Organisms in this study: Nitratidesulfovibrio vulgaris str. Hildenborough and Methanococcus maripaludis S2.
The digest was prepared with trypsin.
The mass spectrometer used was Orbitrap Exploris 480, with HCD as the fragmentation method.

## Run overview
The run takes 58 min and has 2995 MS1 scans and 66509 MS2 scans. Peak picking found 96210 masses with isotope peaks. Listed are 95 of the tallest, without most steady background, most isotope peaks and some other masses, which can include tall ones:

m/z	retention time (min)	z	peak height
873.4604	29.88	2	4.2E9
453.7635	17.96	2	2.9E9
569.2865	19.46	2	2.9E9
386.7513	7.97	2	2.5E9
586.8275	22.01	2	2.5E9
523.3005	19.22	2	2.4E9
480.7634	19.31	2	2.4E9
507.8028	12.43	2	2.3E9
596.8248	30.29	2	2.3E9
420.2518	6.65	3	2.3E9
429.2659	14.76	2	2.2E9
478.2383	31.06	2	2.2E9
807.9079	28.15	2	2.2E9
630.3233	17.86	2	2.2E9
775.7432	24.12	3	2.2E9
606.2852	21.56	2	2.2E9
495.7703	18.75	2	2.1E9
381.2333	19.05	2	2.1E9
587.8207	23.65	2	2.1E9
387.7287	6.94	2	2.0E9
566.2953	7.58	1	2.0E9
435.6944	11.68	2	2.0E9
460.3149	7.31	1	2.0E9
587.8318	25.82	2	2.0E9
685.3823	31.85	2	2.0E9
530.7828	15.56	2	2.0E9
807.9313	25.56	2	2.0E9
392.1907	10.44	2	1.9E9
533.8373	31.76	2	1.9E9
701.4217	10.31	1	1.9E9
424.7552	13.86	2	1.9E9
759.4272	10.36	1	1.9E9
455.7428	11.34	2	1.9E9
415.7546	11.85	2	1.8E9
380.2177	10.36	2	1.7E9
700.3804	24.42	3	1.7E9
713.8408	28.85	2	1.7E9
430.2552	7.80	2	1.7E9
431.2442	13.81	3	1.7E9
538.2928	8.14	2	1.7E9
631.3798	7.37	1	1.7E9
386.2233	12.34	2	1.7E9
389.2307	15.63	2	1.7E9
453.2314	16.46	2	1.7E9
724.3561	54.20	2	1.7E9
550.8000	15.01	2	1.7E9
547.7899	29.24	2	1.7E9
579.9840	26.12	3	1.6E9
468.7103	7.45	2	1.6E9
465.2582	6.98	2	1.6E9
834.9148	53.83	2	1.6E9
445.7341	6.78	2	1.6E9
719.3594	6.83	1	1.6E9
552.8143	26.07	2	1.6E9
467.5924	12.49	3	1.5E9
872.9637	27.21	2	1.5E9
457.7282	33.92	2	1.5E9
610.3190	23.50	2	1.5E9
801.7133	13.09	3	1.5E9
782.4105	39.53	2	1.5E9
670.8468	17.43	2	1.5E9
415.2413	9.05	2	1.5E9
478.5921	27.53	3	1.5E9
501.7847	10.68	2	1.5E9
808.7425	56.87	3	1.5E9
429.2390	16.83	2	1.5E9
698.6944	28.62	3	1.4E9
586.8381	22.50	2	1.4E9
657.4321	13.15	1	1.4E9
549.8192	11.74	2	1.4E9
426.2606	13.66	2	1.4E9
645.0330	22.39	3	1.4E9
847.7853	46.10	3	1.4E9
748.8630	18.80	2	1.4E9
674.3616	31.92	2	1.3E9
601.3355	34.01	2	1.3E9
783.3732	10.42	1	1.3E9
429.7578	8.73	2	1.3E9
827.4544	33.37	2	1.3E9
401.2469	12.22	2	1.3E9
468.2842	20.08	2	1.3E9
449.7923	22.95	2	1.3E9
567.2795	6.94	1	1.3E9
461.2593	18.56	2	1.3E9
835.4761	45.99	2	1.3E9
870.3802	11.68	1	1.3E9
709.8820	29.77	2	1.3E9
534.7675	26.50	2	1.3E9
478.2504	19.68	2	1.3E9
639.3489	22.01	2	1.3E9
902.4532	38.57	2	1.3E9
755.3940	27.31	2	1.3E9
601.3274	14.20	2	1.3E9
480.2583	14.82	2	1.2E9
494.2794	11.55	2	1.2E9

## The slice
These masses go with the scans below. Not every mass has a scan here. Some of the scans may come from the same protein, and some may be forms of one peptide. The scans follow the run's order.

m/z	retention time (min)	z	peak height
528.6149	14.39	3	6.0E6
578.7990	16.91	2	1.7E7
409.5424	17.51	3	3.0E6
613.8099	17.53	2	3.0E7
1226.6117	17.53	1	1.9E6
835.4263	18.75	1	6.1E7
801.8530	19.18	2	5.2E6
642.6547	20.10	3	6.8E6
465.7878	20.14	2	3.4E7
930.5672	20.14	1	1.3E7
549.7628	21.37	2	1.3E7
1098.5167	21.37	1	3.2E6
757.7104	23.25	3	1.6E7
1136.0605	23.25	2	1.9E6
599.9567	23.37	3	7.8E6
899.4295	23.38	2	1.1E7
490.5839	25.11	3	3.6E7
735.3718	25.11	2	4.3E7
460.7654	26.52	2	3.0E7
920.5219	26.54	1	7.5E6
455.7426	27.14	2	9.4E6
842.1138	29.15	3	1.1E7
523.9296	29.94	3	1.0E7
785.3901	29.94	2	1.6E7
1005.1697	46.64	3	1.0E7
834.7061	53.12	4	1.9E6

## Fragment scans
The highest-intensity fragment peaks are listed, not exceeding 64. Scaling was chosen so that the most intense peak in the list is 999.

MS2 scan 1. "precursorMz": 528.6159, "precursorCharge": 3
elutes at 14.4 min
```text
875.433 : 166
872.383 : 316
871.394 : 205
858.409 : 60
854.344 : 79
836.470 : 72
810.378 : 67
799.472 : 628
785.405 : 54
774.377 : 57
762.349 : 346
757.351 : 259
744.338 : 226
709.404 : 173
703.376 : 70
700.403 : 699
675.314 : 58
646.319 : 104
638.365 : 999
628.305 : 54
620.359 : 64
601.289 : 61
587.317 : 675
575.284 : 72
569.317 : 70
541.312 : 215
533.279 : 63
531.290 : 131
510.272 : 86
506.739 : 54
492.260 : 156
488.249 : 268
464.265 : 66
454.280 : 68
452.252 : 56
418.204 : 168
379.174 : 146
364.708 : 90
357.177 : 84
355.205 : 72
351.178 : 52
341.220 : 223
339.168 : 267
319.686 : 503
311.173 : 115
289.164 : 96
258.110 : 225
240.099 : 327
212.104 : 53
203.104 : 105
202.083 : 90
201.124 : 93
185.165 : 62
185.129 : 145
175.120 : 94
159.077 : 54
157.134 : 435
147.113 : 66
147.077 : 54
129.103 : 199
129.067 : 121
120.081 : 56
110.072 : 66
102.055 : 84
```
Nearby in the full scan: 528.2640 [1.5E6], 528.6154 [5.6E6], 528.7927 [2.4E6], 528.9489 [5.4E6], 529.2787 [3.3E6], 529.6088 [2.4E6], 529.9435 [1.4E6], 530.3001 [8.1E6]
Candidate sequences: {"SNVKDMSLAPSGHLK": "very high"}
Ions assigned: {"y(1)": 147.11, "y(4)": 454.28, "y(5)": 541.31, "y(6)": 638.37, "y(6)++": 319.69, "y(7)": 709.40, "y(7)++": 355.21, "b(2)": 202.08, "b(6)": 675.31, "b(7)": 762.35, "b(8)": 875.43, "y(1)-H2O": 129.10, "y(6)-H2O": 620.36, "y(6)-NH3++": 311.17, "b(7)-H2O": 744.34, "b(8)-NH3": 858.41, "int PSGH": 379.17, "int PSGHL": 492.26, "imm H": 110.07}

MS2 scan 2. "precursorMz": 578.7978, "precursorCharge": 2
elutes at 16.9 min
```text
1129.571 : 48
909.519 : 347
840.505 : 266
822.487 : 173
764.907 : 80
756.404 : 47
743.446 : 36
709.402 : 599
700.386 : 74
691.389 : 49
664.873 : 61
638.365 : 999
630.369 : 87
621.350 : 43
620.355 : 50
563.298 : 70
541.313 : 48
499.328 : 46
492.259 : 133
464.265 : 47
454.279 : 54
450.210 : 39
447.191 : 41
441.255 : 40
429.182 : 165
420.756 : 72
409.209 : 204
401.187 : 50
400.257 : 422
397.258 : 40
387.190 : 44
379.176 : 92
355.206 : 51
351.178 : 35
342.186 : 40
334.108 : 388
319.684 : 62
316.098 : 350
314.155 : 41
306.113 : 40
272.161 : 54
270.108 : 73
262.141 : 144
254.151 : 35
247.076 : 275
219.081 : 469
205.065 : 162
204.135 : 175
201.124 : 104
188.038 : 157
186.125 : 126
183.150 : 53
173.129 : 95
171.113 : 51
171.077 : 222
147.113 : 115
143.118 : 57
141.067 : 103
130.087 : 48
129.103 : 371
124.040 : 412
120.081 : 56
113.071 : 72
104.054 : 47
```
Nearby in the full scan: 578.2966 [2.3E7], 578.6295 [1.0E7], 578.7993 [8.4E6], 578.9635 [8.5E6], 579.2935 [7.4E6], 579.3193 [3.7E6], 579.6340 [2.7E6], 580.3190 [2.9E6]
Candidate sequences: {"DMSLAPSGHLK with an M+1 precursor": "very high"}
Ions assigned: {"y(1)": 147.11, "y(3)": 397.26, "y(4)": 454.28, "y(5)": 541.31, "y(6)": 638.37, "y(6)++": 319.68, "y(7)": 709.40, "y(7)++": 355.21, "y(8)": 822.49, "y(9)": 909.52, "b(2)": 247.08, "b(3)": 334.11, "b(4)": 447.19, "y(1)-H2O": 129.10, "y(1)-NH3": 130.09, "y(6)-H2O": 620.36, "y(7)-H2O": 691.39, "b(3)-H2O": 316.10, "b(4)-H2O": 429.18, "a(2)": 219.08, "a(3)": 306.11, "int SL-CO": 173.13, "int SL": 201.12, "int SLA-H2O": 254.15, "int SLA": 272.16, "int PSGH": 379.18, "int PSGHL": 492.26, "imm M": 104.05}

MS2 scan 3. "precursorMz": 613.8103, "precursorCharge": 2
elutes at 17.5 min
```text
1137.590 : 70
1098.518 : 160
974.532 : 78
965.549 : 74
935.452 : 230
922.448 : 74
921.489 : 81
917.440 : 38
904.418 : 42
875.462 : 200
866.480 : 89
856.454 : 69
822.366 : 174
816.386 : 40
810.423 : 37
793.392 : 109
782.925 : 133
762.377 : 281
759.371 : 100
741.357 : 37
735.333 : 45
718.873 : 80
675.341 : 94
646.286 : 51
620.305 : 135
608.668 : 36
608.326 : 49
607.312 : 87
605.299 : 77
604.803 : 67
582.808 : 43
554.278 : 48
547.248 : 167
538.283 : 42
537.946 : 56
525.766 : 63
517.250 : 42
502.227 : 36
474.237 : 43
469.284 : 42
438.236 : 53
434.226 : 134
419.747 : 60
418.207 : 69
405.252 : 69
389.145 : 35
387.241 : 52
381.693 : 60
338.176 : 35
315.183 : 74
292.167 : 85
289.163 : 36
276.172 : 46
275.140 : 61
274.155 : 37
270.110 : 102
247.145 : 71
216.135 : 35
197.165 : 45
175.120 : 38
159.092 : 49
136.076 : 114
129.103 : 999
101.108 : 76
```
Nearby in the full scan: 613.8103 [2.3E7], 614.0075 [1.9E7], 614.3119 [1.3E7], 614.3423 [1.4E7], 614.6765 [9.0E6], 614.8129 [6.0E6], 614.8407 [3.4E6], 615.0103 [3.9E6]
Candidate sequences: {"KYLSDWKEGT": "very high"}
Ions assigned: {"y(4)": 434.23, "y(5)": 620.31, "y(6)": 735.33, "y(7)": 822.37, "y(8)": 935.45, "y(9)": 1098.52, "b(2)": 292.17, "b(3)": 405.25, "b(5)": 607.31, "b(6)": 793.39, "b(7)": 921.49, "b(8)++": 525.77, "b(9)++": 554.28, "y(8)-H2O": 917.44, "b(2)-H2O": 274.16, "b(2)-NH3": 275.14, "b(3)-H2O": 387.24, "b(8)-NH3++": 517.25, "a(1)": 101.11, "parent-H2O++": 604.80, "parent-NH3++": 605.30, "int SDW": 389.15, "imm Y": 136.08, "imm W": 159.09}
Probable second peptide in the scan: KFKAEVYVLSKEEGGR (3+), giving y(1) 175.12, b(2) 276.17, y(3) 289.16, y(4) 418.21, y(5) 547.25, y(6) 675.34, y(7) 762.38, b(7) 866.48, y(8) 875.46, b(8) 965.55, y(9) 974.53, y(10) 1137.59

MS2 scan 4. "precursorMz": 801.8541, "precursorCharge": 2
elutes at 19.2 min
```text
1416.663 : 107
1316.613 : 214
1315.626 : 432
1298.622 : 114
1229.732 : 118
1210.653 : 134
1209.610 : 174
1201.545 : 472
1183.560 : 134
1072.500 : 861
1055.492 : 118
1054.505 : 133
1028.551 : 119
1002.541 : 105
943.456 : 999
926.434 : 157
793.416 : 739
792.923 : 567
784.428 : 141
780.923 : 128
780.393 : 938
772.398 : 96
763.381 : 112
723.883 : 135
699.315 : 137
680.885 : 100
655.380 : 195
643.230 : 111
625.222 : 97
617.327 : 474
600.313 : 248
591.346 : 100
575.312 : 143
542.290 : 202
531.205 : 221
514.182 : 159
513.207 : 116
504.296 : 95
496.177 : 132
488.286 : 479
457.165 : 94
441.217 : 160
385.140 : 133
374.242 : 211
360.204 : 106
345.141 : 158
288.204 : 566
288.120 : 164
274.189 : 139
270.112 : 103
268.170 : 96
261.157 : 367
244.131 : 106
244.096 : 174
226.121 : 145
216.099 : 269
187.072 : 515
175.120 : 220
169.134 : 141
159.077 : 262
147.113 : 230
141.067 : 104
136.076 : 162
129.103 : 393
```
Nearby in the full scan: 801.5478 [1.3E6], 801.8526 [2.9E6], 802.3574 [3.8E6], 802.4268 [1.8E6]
Candidate sequences: {"GETNEEYYENLNK": "very high"}
Ions assigned: {"y(1)": 147.11, "y(2)": 261.16, "y(3)": 374.24, "y(4)": 488.29, "y(5)": 617.33, "y(6)": 780.39, "y(7)": 943.46, "y(8)": 1072.50, "y(9)": 1201.55, "b(2)": 187.07, "b(3)": 288.12, "b(5)": 531.21, "y(1)-H2O": 129.10, "y(2)-NH3": 244.13, "y(7)-NH3": 926.43, "b(3)-H2O": 270.11, "b(4)-NH3": 385.14, "b(5)-NH3": 514.18, "b(6)-NH3": 643.23, "a(2)": 159.08, "int TN": 216.10, "int NE": 244.10, "int ETN": 345.14, "imm Y": 136.08}

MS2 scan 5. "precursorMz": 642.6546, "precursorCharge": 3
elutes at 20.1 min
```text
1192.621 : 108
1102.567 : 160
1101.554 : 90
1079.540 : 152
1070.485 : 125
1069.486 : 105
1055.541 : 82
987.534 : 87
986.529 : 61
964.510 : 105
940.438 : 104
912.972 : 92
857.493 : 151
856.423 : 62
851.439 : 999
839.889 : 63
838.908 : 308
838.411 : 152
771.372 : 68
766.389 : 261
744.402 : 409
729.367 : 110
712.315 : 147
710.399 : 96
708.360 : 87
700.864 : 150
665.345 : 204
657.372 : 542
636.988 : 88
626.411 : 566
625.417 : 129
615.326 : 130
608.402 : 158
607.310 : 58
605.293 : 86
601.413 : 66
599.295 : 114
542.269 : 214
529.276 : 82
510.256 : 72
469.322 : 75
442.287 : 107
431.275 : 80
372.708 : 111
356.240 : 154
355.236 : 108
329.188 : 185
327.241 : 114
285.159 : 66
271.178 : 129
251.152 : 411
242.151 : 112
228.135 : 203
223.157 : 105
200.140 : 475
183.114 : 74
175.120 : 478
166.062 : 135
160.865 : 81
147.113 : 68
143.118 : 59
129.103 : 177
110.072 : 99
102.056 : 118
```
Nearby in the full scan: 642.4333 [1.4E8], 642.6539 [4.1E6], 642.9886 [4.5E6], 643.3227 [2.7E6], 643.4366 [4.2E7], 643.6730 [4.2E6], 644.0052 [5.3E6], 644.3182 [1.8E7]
Candidate sequences: {"LHSMGADIDELSPEQRK": "very high"}
Ions assigned: {"y(1)": 147.11, "y(3)": 431.28, "y(5)": 657.37, "y(5)++": 329.19, "y(6)": 744.40, "y(6)++": 372.71, "y(7)": 857.49, "y(8)": 986.53, "y(9)": 1101.55, "y(11)++": 665.35, "y(12)++": 700.86, "y(13)++": 729.37, "y(15)++": 838.41, "b(2)": 251.15, "b(7)": 712.32, "b(9)": 940.44, "b(10)": 1069.49, "y(1)-H2O": 129.10, "y(9)-H2O++": 542.27, "a(2)": 223.16, "parent-NH3+++": 636.99, "imm E": 102.06, "imm H": 110.07, "b(10) iso1": 1070.49}

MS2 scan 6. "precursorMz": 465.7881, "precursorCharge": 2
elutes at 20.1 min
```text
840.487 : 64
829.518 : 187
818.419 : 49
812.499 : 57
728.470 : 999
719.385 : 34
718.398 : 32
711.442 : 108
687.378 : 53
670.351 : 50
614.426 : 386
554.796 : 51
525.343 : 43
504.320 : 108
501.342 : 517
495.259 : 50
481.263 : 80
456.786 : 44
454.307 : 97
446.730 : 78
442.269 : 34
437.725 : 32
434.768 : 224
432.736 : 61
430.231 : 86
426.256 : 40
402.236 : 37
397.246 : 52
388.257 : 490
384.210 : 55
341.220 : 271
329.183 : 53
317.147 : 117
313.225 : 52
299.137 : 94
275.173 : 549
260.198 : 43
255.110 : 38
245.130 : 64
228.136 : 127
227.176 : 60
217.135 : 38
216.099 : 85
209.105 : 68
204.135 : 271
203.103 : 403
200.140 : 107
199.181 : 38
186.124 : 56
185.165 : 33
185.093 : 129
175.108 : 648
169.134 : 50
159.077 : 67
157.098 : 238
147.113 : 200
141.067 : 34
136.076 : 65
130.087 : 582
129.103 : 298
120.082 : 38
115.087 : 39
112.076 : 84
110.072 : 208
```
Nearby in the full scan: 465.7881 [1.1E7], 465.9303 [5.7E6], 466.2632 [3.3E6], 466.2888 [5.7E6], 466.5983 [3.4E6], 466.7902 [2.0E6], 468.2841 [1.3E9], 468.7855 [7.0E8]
Candidate sequences: {"TTNLLIAGK": "very high"}
Ions assigned: {"y(1)": 147.11, "y(2)": 204.14, "y(3)": 275.17, "y(4)": 388.26, "y(5)": 501.34, "y(6)": 614.43, "y(7)": 728.47, "y(8)": 829.52, "b(2)": 203.10, "b(3)": 317.15, "b(4)": 430.23, "y(1)-H2O": 129.10, "y(1)-NH3": 130.09, "y(2)-H2O": 186.12, "y(7)-NH3": 711.44, "b(2)-H2O": 185.09, "b(3)-H2O": 299.14, "a(2)": 175.11, "a(4)": 402.24, "parent-H2O++": 456.79, "int LL-CO": 199.18, "int NL-CO": 200.14, "int TN": 216.10, "int LL": 227.18, "int NL": 228.14, "int TNL": 329.18, "int NLL": 341.22, "int TNLL": 442.27, "int NLLI": 454.31}

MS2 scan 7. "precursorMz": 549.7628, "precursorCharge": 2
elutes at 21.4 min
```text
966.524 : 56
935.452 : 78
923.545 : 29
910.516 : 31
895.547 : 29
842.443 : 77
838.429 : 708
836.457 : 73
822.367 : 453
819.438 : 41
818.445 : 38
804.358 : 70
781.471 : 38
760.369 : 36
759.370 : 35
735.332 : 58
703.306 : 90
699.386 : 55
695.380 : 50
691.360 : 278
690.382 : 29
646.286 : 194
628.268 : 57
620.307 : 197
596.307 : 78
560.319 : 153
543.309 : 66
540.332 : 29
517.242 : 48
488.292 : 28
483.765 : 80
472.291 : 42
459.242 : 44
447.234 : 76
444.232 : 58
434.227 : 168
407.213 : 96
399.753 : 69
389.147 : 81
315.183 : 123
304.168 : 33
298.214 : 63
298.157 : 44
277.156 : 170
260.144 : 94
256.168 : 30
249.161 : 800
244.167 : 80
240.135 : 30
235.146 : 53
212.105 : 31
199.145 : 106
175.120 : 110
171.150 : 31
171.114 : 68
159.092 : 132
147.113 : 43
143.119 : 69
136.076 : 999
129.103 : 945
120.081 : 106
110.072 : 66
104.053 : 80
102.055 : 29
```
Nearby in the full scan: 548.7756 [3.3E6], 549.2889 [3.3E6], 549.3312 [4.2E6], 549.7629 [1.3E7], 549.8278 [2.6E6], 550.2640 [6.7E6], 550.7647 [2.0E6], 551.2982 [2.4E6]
Compared with scan 3, this peptide measures about 128.10 Da lighter. Recurring here: scan 3's y(4), y(5), y(6), y(7) and y(8). Moved by the same mass: scan 3's b(3) to 277.16 (b(2) here).
Candidate sequences: {"YLSDWKEGT": "very high"}
Ions assigned: {"y(4)": 434.23, "y(5)": 620.31, "y(6)": 735.33, "y(7)": 822.37, "y(8)": 935.45, "b(2)": 277.16, "y(1)-H2O": 102.06, "y(7)-H2O": 804.36, "a(2)": 249.16, "int SDW": 389.15, "int SDWK": 517.24, "imm Y": 136.08, "imm W": 159.09}
Probable second peptide in the scan: RVGMVFQKPNPFPK (3+), giving y(1) 147.11, y(2) 244.17, y(4) 488.29, b(5) 543.31, b(6) 690.38, y(6) 699.39

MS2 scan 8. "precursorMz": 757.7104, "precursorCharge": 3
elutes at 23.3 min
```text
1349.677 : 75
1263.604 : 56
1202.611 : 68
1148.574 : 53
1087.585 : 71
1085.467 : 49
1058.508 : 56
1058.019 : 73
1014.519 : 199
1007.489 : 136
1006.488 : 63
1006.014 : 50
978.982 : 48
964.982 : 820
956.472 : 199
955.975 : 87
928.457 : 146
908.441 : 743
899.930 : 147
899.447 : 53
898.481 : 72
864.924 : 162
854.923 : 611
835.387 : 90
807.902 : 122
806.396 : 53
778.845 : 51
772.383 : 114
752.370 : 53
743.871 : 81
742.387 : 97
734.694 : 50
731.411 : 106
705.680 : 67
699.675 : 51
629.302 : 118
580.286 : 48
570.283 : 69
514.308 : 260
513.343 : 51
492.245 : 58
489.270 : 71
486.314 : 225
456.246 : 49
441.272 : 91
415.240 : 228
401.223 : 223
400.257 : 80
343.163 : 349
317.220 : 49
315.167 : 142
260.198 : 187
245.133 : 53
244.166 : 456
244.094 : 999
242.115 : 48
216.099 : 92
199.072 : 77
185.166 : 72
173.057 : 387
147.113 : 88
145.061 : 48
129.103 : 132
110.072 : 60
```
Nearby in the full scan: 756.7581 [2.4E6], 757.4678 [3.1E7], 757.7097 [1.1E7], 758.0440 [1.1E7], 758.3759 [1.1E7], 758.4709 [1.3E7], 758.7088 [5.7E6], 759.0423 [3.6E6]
Candidate sequences: {"DGAVLSNAGHFDNEINKNDLK": "very high"}
Ions assigned: {"y(1)": 147.11, "y(2)": 260.20, "y(4)": 489.27, "y(6)": 731.41, "y(9)": 1087.59, "y(10)": 1202.61, "y(11)": 1349.68, "y(12)++": 743.87, "y(13)++": 772.38, "y(14)++": 807.90, "y(15)++": 864.92, "y(16)++": 908.44, "y(17)++": 964.98, "y(18)++": 1014.52, "b(2)": 173.06, "b(3)": 244.09, "b(4)": 343.16, "b(5)": 456.25, "y(1)-H2O": 129.10, "y(16)-NH3++": 899.93, "y(17)-H2O++": 955.98, "y(17)-NH3++": 956.47, "a(2)": 145.06, "a(3)": 216.10, "a(4)": 315.17, "imm H": 110.07}

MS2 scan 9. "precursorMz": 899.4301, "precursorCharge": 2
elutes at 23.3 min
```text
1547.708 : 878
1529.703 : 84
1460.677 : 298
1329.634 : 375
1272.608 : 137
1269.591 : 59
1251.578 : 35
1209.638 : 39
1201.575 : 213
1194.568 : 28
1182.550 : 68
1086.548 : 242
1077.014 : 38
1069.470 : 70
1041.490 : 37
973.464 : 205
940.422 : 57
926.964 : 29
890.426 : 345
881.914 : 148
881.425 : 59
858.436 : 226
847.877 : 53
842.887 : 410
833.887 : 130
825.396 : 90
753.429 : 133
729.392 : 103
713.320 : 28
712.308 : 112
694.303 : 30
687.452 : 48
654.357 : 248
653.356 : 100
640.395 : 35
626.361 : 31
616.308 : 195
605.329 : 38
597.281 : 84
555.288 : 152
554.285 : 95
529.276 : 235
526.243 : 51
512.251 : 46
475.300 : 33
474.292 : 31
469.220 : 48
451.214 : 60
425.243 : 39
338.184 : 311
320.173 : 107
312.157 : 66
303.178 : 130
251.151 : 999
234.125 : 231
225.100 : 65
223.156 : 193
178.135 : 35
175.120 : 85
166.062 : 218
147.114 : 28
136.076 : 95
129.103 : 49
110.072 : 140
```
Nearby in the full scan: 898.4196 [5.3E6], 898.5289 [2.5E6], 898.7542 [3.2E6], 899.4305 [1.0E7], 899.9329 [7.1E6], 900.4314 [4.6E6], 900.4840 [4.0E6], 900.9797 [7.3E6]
Relative to scan 5, this peptide measures about 128.10 Da lighter. Shared peaks include scan 5's b(2), b(7), b(9) and b(10). Moved by the same mass: that scan's y(3) to 303.18 (y(2) here), y(5) to 529.28 (y(4) here), y(6) to 616.31 (y(5) here), y(7) to 729.39 (y(6) here), y(8) to 858.44 (y(7) here).
Candidate sequences: {"LHSMGADIDELSPEQR": "very high"}
Ions assigned: {"y(1)": 175.12, "y(2)": 303.18, "y(4)": 529.28, "y(5)": 616.31, "y(6)": 729.39, "y(7)": 858.44, "y(8)": 973.46, "y(9)": 1086.55, "y(10)": 1201.58, "y(11)": 1272.61, "y(12)": 1329.63, "y(13)": 1460.68, "y(14)": 1547.71, "y(15)++": 842.89, "b(2)": 251.15, "b(3)": 338.18, "b(4)": 469.22, "b(5)": 526.24, "b(6)": 597.28, "b(7)": 712.31, "b(8)": 825.40, "b(9)": 940.42, "b(10)": 1069.47, "b(11)": 1182.55, "b(12)": 1269.59, "y(4)-NH3": 512.25, "y(14)-H2O": 1529.70, "y(15)-H2O++": 833.89, "b(3)-H2O": 320.17, "b(4)-H2O": 451.21, "b(7)-H2O": 694.30, "b(12)-H2O": 1251.58, "a(2)": 223.16, "parent-H2O++": 890.43, "int HS": 225.10, "imm H": 110.07}

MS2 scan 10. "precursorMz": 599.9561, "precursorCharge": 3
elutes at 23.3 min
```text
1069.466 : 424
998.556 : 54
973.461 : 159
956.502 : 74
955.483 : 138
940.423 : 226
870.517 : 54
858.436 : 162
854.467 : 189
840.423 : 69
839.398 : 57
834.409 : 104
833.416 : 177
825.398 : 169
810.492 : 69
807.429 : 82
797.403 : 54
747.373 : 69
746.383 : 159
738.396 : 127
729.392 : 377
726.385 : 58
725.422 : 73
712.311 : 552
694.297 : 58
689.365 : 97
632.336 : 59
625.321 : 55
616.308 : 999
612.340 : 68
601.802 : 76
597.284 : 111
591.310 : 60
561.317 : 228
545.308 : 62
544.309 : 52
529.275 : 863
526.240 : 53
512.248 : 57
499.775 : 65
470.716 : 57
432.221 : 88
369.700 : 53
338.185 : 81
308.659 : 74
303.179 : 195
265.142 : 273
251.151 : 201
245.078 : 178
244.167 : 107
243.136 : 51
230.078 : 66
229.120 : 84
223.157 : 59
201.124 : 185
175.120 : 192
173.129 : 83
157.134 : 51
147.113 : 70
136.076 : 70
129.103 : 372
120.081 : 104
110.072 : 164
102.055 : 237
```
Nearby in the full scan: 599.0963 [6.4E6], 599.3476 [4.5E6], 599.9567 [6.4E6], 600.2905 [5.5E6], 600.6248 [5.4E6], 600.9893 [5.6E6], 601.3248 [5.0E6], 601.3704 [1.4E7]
Same neutral mass as scan 9, in a different charge state and at about the same time. Recurring here: scan 9's b(10), y(1), y(2), y(4), y(5), y(6), y(7) and y(8).
Candidate sequences: {"LHSMGADIDELSPEQR": "very high"}
Ions assigned: {"y(1)": 175.12, "y(2)": 303.18, "y(3)": 432.22, "y(4)": 529.28, "y(4)++": 265.14, "y(5)": 616.31, "y(5)++": 308.66, "y(6)": 729.39, "y(7)": 858.44, "y(8)": 973.46, "b(2)": 251.15, "b(3)": 338.19, "b(6)": 597.28, "b(7)": 712.31, "b(8)": 825.40, "b(9)": 940.42, "b(9)++": 470.72, "b(10)": 1069.47, "y(4)-NH3": 512.25, "y(7)-H2O": 840.42, "b(7)-H2O": 694.30, "a(2)": 223.16, "a(8)": 797.40, "int LS-CO": 173.13, "int LS": 201.12, "int DI": 229.12, "int EL": 243.14, "int DE": 245.08, "imm E": 102.06, "imm H": 110.07}
Probable second peptide in the scan: KTPGVEIEISGGGSGNGIK (3+), giving y(1) 147.11, b(6) 612.34, y(7) 632.34, y(8) 689.37, b(7) 725.42, y(9) 746.38, y(10) 833.42, b(8) 854.47

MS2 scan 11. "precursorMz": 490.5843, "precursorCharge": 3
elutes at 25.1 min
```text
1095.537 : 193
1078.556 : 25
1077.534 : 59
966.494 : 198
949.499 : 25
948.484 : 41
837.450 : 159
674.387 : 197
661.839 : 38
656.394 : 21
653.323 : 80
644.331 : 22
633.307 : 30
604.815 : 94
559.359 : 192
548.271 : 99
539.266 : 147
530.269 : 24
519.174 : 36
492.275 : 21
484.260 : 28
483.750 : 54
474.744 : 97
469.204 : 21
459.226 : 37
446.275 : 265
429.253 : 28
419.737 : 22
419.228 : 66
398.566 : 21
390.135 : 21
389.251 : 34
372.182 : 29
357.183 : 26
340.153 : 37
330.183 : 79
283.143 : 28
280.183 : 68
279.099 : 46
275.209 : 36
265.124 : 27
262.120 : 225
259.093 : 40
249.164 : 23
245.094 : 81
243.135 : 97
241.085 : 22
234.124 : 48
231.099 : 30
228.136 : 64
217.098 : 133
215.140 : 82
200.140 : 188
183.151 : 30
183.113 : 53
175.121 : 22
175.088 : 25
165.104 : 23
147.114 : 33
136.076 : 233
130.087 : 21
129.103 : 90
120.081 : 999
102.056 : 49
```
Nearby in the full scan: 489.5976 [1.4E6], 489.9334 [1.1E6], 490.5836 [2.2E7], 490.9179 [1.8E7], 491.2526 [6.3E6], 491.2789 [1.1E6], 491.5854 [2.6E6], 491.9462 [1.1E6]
Candidate sequences: {"FNIEEYDLGNKK": "very high"}
Ions assigned: {"y(1)": 147.11, "y(2)": 275.21, "y(3)": 389.25, "y(4)": 446.28, "y(5)": 559.36, "y(5)++": 280.18, "y(6)": 674.39, "y(7)": 837.45, "y(7)++": 419.23, "y(8)": 966.49, "y(8)++": 483.75, "y(9)": 1095.54, "y(9)++": 548.27, "y(10)++": 604.82, "y(11)++": 661.84, "b(2)": 262.12, "y(1)-H2O": 129.10, "y(1)-NH3": 130.09, "y(8)-H2O": 948.48, "y(8)-H2O++": 474.74, "y(9)-H2O": 1077.53, "y(9)-H2O++": 539.27, "y(11)-NH3++": 653.32, "b(2)-NH3": 245.09, "a(2)": 234.12, "int NI-CO": 200.14, "int IE-CO": 215.14, "int NI": 228.14, "int EE-CO": 231.10, "int EE-H2O": 241.09, "int IE": 243.14, "int EE": 259.09, "int YD": 279.10, "int IEE": 372.18, "imm E": 102.06, "imm F": 120.08, "imm Y": 136.08}

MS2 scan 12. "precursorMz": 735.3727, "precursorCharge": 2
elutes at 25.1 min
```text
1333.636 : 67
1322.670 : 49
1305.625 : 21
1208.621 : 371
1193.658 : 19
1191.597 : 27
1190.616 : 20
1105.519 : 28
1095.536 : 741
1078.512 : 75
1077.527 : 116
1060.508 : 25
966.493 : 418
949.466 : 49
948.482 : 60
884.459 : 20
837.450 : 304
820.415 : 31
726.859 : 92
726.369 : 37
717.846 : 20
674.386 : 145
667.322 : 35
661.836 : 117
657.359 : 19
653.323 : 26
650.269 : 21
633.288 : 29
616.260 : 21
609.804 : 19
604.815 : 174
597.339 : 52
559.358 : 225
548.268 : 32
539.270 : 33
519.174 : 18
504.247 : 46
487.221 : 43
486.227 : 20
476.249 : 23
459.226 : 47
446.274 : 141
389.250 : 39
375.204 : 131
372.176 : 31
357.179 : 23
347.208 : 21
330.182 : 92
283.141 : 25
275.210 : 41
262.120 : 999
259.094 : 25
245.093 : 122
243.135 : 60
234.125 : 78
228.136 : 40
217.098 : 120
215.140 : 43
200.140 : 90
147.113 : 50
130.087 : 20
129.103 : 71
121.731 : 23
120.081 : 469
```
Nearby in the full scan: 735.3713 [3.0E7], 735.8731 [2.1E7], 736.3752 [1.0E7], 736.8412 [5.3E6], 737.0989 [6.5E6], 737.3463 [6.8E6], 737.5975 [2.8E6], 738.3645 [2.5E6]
The same neutral mass as scan 11, in a different charge state and at about the same time. Recurring here: that scan's y(5), y(6), y(7), y(8), y(9), y(9)++, y(10)++ and y(11)++.
Candidate sequences: {"FNIEEYDLGNKK": "very high"}
Ions assigned: {"y(1)": 147.11, "y(2)": 275.21, "y(3)": 389.25, "y(4)": 446.27, "y(5)": 559.36, "y(6)": 674.39, "y(7)": 837.45, "y(8)": 966.49, "y(9)": 1095.54, "y(9)++": 548.27, "y(10)": 1208.62, "y(10)++": 604.82, "y(11)": 1322.67, "y(11)++": 661.84, "b(2)": 262.12, "b(3)": 375.20, "b(4)": 504.25, "b(5)": 633.29, "y(1)-H2O": 129.10, "y(1)-NH3": 130.09, "y(6)-NH3": 657.36, "y(8)-H2O": 948.48, "y(8)-NH3": 949.47, "y(9)-H2O": 1077.53, "y(9)-NH3": 1078.51, "y(9)-H2O++": 539.27, "y(10)-H2O": 1190.62, "y(10)-NH3": 1191.60, "y(11)-NH3++": 653.32, "b(2)-NH3": 245.09, "b(4)-NH3": 487.22, "b(5)-NH3": 616.26, "b(11)-H2O": 1305.63, "a(2)": 234.13, "a(3)": 347.21, "a(4)": 476.25, "parent-H2O++": 726.37, "parent-NH3++": 726.86, "int NI-CO": 200.14, "int IE-CO": 215.14, "int NI": 228.14, "int IE": 243.14, "int EE": 259.09, "int NIE": 357.18, "int IEE": 372.18, "imm F": 120.08}

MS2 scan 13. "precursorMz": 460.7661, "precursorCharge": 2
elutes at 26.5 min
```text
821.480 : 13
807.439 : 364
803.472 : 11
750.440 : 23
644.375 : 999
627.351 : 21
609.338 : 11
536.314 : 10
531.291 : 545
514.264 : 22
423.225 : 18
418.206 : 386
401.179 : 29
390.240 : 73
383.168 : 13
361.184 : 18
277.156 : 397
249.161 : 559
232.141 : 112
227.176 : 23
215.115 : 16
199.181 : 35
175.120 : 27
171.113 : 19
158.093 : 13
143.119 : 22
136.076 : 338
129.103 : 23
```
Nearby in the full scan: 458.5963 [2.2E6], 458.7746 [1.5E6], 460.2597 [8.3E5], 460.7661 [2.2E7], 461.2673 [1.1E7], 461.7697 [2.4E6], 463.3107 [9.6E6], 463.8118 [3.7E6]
Candidate sequences: {"IYLLGEGR": "very high"}
Ions assigned: {"y(1)": 175.12, "y(2)": 232.14, "y(3)": 361.18, "y(4)": 418.21, "y(5)": 531.29, "y(6)": 644.38, "y(7)": 807.44, "b(2)": 277.16, "b(3)": 390.24, "y(1)-NH3": 158.09, "y(2)-NH3": 215.12, "y(4)-NH3": 401.18, "y(5)-NH3": 514.26, "y(6)-NH3": 627.35, "a(2)": 249.16, "int LL-CO": 199.18, "int LL": 227.18, "imm Y": 136.08}
Probable second peptide in the scan: VATLIFEK (2+), giving b(2) 171.11, y(3) 423.23, y(4) 536.31, y(6) 750.44, y(7) 821.48

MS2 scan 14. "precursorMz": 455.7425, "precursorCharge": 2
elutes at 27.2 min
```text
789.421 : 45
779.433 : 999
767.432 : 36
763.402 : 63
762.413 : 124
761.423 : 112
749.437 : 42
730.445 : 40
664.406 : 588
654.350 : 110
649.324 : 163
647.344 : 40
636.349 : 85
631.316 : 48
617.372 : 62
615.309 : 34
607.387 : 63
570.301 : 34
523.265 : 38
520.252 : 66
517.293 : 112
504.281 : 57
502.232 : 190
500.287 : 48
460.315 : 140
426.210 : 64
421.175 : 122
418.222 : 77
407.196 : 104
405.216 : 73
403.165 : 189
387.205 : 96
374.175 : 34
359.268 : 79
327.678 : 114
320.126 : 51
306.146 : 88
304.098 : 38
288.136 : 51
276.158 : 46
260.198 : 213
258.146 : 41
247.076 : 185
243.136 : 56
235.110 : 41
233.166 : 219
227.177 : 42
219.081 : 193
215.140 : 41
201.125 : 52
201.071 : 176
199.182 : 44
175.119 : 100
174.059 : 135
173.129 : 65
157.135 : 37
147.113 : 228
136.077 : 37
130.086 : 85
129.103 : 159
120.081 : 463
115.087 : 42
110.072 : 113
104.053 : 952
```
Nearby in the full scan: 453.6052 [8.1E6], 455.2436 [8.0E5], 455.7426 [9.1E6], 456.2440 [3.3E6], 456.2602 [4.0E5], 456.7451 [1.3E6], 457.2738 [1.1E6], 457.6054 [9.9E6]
Candidate sequences: {"MDGFTVLK": "very high"}
Ions assigned: {"y(1)": 147.11, "y(2)": 260.20, "y(3)": 359.27, "y(4)": 460.32, "y(5)": 607.39, "y(6)": 664.41, "y(7)": 779.43, "b(2)": 247.08, "b(3)": 304.10, "y(1)-H2O": 129.10, "y(1)-NH3": 130.09, "y(7)-H2O": 761.42, "y(7)-NH3": 762.41, "a(2)": 219.08, "int TV-CO": 173.13, "int TV": 201.13, "int GFT-H2O": 288.14, "int GFT": 306.15, "int DGF": 320.13, "int GFTV": 405.22, "int DGFT": 421.18, "imm M": 104.05, "imm F": 120.08}
Probable second peptide in the scan: GRPDPLLLTEVR (3+), giving y(1) 175.12, b(4) 426.21, y(4) 504.28, b(5) 523.27, b(6) 636.35, y(6) 730.45, b(7) 749.44

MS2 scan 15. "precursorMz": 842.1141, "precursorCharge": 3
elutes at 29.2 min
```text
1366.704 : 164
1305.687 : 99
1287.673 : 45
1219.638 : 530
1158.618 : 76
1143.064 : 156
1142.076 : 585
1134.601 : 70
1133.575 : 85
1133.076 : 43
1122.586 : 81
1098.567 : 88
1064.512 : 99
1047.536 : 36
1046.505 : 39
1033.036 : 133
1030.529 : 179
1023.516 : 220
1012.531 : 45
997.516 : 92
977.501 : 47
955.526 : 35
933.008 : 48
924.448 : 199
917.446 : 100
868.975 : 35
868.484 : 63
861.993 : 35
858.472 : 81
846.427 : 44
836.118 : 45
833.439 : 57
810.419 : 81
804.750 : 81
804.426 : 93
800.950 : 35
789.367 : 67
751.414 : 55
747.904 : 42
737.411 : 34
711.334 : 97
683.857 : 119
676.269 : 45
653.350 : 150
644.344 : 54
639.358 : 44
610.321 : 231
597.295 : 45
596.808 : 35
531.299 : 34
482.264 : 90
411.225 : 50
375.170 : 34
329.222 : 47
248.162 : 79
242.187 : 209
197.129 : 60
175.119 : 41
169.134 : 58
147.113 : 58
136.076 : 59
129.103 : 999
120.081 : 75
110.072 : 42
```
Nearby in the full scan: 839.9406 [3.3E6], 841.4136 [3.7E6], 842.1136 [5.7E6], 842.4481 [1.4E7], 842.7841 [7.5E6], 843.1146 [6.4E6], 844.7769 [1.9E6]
Candidate sequences: {"LKSMAEEGALKFPVVNVNDAYTK": "very high"}
Ions assigned: {"y(1)": 147.11, "y(2)": 248.16, "y(3)": 411.23, "y(4)": 482.26, "y(5)": 597.30, "y(6)": 711.33, "y(8)": 924.45, "y(9)": 1023.52, "y(10)": 1122.59, "y(11)": 1219.64, "y(11)++": 610.32, "y(12)": 1366.70, "y(12)++": 683.86, "y(13)++": 747.90, "y(16)++": 868.48, "y(17)++": 933.01, "y(18)++": 997.52, "y(19)++": 1033.04, "y(20)++": 1098.57, "y(21)++": 1142.08, "b(2)": 242.19, "b(3)": 329.22, "b(5)": 531.30, "b(9)": 917.45, "b(10)": 1030.53, "b(11)": 1158.62, "b(12)": 1305.69, "b(12)++": 653.35, "b(14)++": 751.41, "b(15)++": 800.95, "y(1)-H2O": 129.10, "y(21)-H2O++": 1133.08, "y(21)-NH3++": 1133.58, "b(12)-H2O": 1287.67, "b(12)-H2O++": 644.34, "b(18)-H2O++": 955.53, "parent-H2O+++": 836.12, "int PV-CO": 169.13, "int PV": 197.13, "imm F": 120.08, "imm Y": 136.08}

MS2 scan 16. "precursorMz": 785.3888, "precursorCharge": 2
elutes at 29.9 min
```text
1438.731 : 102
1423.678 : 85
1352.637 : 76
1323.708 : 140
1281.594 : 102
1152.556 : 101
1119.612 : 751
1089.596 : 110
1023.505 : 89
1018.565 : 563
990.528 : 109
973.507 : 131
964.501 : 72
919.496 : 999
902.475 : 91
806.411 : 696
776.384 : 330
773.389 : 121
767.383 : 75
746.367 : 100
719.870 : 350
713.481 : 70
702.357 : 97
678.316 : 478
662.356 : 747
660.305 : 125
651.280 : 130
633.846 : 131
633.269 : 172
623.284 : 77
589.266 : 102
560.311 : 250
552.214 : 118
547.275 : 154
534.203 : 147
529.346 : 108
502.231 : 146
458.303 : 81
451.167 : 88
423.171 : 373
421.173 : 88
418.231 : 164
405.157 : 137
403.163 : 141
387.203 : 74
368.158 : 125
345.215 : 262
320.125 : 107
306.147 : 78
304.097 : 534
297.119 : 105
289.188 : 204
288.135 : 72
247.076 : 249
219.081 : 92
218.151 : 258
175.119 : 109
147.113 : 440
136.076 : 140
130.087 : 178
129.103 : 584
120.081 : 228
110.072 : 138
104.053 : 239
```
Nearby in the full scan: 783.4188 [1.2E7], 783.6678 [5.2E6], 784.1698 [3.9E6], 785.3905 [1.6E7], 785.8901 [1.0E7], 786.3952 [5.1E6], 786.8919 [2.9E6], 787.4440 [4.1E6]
Relative to scan 14, the neutral mass is about 659.29 Da heavier. The peaks in common include that scan's b(2), b(3) and y(1). Moved by the same mass: that scan's y(2) to 919.50 (y(8) here), y(3) to 1018.57 (y(9) here), y(4) to 1119.61 (y(10) here), y(6) to 1323.71 (y(12) here), y(7) to 1438.73 (y(13) here).
Candidate sequences: {"MDGFTVLKMEEAAK": "very high"}
Ions assigned: {"y(1)": 147.11, "y(2)": 218.15, "y(3)": 289.19, "y(4)": 418.23, "y(5)": 547.28, "y(6)": 678.32, "y(7)": 806.41, "y(8)": 919.50, "y(9)": 1018.57, "y(10)": 1119.61, "y(10)++": 560.31, "y(11)++": 633.85, "y(12)": 1323.71, "y(12)++": 662.36, "y(13)": 1438.73, "y(13)++": 719.87, "b(2)": 247.08, "b(3)": 304.10, "b(4)": 451.17, "b(5)": 552.21, "b(6)": 651.28, "b(9)": 1023.51, "b(10)": 1152.56, "b(11)": 1281.59, "b(12)": 1352.64, "b(13)": 1423.68, "y(1)-H2O": 129.10, "y(1)-NH3": 130.09, "y(6)-H2O": 660.31, "y(8)-NH3": 902.48, "b(5)-H2O": 534.20, "b(6)-H2O": 633.27, "a(2)": 219.08, "a(4)": 423.17, "parent-H2O++": 776.38, "int GFT-H2O": 288.14, "int GFT": 306.15, "int DGF": 320.13, "int DGFT": 421.17, "imm M": 104.05, "imm F": 120.08}

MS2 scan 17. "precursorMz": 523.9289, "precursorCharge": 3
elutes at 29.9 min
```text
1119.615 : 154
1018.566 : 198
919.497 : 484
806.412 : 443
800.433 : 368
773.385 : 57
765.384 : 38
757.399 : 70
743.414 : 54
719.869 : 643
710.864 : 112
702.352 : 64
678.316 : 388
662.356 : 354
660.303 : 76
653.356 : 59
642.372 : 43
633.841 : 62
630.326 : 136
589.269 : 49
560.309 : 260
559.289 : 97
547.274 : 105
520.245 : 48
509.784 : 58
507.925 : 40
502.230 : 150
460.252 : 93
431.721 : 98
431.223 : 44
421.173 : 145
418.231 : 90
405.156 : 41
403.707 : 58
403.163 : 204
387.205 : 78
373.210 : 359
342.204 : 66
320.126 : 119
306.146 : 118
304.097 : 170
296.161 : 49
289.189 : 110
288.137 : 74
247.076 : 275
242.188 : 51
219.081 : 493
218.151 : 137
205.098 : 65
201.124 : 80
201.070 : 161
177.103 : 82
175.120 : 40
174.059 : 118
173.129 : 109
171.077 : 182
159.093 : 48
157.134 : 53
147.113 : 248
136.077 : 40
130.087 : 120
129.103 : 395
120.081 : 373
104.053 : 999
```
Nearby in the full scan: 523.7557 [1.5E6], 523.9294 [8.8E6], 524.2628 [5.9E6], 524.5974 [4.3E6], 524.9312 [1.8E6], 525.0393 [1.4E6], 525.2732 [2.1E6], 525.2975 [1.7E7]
Same neutral mass as scan 16, at another charge and at about the same time. The peaks in common include scan 16's y(7), y(8), y(9), y(10), y(10)++, y(11)++, y(12)++ and y(13)++.
Candidate sequences: {"MDGFTVLKMEEAAK": "very high"}
Ions assigned: {"y(1)": 147.11, "y(2)": 218.15, "y(3)": 289.19, "y(4)": 418.23, "y(5)": 547.27, "y(6)": 678.32, "y(7)": 806.41, "y(7)++": 403.71, "y(8)": 919.50, "y(8)++": 460.25, "y(9)": 1018.57, "y(9)++": 509.78, "y(10)": 1119.62, "y(10)++": 560.31, "y(11)++": 633.84, "y(12)++": 662.36, "y(13)++": 719.87, "b(2)": 247.08, "b(3)": 304.10, "y(1)-H2O": 129.10, "y(1)-NH3": 130.09, "y(2)-NH3": 201.12, "y(6)-H2O": 660.30, "y(12)-H2O++": 653.36, "y(13)-H2O++": 710.86, "a(2)": 219.08, "int GF-CO": 177.10, "int GF": 205.10, "int LK": 242.19, "int GFT-H2O": 288.14, "int GFT": 306.15, "int DGF": 320.13, "int DGFT": 421.17, "imm M": 104.05, "imm F": 120.08}

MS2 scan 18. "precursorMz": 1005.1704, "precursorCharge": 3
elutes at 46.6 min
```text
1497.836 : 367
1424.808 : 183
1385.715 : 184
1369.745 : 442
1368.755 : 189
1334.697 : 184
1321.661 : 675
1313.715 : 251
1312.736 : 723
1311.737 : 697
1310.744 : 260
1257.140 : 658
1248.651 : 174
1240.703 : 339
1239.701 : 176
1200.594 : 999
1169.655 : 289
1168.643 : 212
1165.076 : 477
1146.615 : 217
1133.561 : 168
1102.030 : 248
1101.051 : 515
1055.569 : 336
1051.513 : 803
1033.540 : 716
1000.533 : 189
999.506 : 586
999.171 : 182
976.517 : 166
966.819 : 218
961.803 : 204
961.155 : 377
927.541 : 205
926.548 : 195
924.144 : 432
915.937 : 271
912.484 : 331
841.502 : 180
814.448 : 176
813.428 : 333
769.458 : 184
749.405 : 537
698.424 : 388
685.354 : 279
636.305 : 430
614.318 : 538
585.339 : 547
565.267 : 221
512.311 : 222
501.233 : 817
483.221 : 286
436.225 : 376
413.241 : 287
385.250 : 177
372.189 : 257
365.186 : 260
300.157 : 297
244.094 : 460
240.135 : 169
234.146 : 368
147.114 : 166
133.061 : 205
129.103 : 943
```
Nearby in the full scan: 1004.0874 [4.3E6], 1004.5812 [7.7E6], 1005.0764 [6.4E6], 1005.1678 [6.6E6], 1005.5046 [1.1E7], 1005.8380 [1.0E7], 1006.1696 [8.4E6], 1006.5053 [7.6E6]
Candidate sequences: none found
Part of the spectrum fits: LADLVKEALELDIPAELR (2+), giving b(3) 300.16, b(4) 413.24, b(5) 512.31, y(5) 585.34, y(6) 698.42, y(9) 1055.57, y(11) 1239.70

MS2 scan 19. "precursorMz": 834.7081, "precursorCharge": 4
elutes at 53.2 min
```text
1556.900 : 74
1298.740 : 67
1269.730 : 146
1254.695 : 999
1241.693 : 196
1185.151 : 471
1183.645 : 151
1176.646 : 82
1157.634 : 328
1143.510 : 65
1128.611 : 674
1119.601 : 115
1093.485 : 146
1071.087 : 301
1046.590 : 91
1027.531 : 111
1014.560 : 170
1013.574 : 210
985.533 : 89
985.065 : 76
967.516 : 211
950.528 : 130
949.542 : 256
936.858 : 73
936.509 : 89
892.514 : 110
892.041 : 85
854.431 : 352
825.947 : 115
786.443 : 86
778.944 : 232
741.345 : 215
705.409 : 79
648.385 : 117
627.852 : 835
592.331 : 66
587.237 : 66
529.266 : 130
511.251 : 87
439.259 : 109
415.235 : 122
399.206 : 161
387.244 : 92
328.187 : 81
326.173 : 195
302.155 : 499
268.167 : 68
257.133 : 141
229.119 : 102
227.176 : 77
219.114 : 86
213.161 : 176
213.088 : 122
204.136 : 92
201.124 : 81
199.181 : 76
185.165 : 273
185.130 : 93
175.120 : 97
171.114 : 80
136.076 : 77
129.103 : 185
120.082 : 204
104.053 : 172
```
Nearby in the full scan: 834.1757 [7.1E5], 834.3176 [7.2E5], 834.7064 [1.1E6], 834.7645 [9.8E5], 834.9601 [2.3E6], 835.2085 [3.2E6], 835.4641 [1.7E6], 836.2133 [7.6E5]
Candidate sequences: {"VLDSNPDIIIDDGADLIFLIHTERTELIGK": "very high"}
Ions assigned: {"y(2)": 204.14, "y(9)": 1046.59, "y(10)": 1183.65, "y(10)++": 592.33, "y(12)++": 705.41, "y(13)": 1556.90, "y(13)++": 778.94, "y(15)++": 892.04, "y(16)++": 949.54, "y(17)++": 985.07, "y(18)++": 1013.57, "y(19)++": 1071.09, "y(20)++": 1128.61, "y(21)++": 1185.15, "y(22)++": 1241.69, "y(25)+++": 936.51, "b(2)": 213.16, "b(3)": 328.19, "b(5)": 529.27, "b(7)": 741.35, "b(8)": 854.43, "b(9)": 967.52, "y(1)-H2O": 129.10, "y(20)-H2O++": 1119.60, "y(21)-NH3++": 1176.65, "b(5)-H2O": 511.25, "a(2)": 185.17, "int IG": 171.11, "int II-CO": 199.18, "int LD-CO": 201.12, "int PD": 213.09, "int II": 227.18, "int LD": 229.12, "int PDI": 326.17, "int PDII": 439.26, "imm F": 120.08}

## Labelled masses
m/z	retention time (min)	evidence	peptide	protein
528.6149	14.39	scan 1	SNVKDMSLAPSGHLK	ahcY
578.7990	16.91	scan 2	DMSLAPSGHLK with an M+1 precursor	ahcY
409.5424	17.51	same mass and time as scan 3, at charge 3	KYLSDWKEGT	ahcY
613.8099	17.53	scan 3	KYLSDWKEGT	ahcY
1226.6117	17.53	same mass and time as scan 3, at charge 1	KYLSDWKEGT	ahcY
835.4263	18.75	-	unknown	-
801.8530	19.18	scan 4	GETNEEYYENLNK	ahcY
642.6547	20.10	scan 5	LHSMGADIDELSPEQRK	ahcY
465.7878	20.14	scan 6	TTNLLIAGK	ahcY
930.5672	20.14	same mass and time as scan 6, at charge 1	TTNLLIAGK	ahcY
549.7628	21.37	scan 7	YLSDWKEGT	ahcY
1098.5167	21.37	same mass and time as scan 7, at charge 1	YLSDWKEGT	ahcY
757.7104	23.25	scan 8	DGAVLSNAGHFDNEINKNDLK	ahcY
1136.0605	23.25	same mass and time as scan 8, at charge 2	DGAVLSNAGHFDNEINKNDLK	ahcY
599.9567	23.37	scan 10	LHSMGADIDELSPEQR	ahcY
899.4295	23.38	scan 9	LHSMGADIDELSPEQR	ahcY
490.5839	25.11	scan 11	FNIEEYDLGNKK	ahcY
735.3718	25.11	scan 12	FNIEEYDLGNKK	ahcY
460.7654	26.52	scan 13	IYLLGEGR	ahcY
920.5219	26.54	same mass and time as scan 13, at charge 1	IYLLGEGR	ahcY
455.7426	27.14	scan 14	MDGFTVLK	ahcY
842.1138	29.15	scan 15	LKSMAEEGALKFPVVNVNDAYTK	ahcY
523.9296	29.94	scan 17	MDGFTVLKMEEAAK	ahcY
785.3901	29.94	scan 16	MDGFTVLKMEEAAK	ahcY
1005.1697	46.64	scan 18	unknown	-
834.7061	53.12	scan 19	VLDSNPDIIIDDGADLIFLIHTERTELIGK	ahcY

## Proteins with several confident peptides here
- Scans 1, 2, 3, 4, 5, 6, 7, 8, 9, 10, 11, 12, 13, 14, 15, 16, 17 and 19: 15 peptides of S-inosyl-L-homocysteine hydrolase (ahcY, Q6LYR8, Methanococcus maripaludis). These scans cover residues 2-16, 99-141, 156-178, 198-206, 246-259, 284-304, 315-334 and 390-415 of its 415 residues.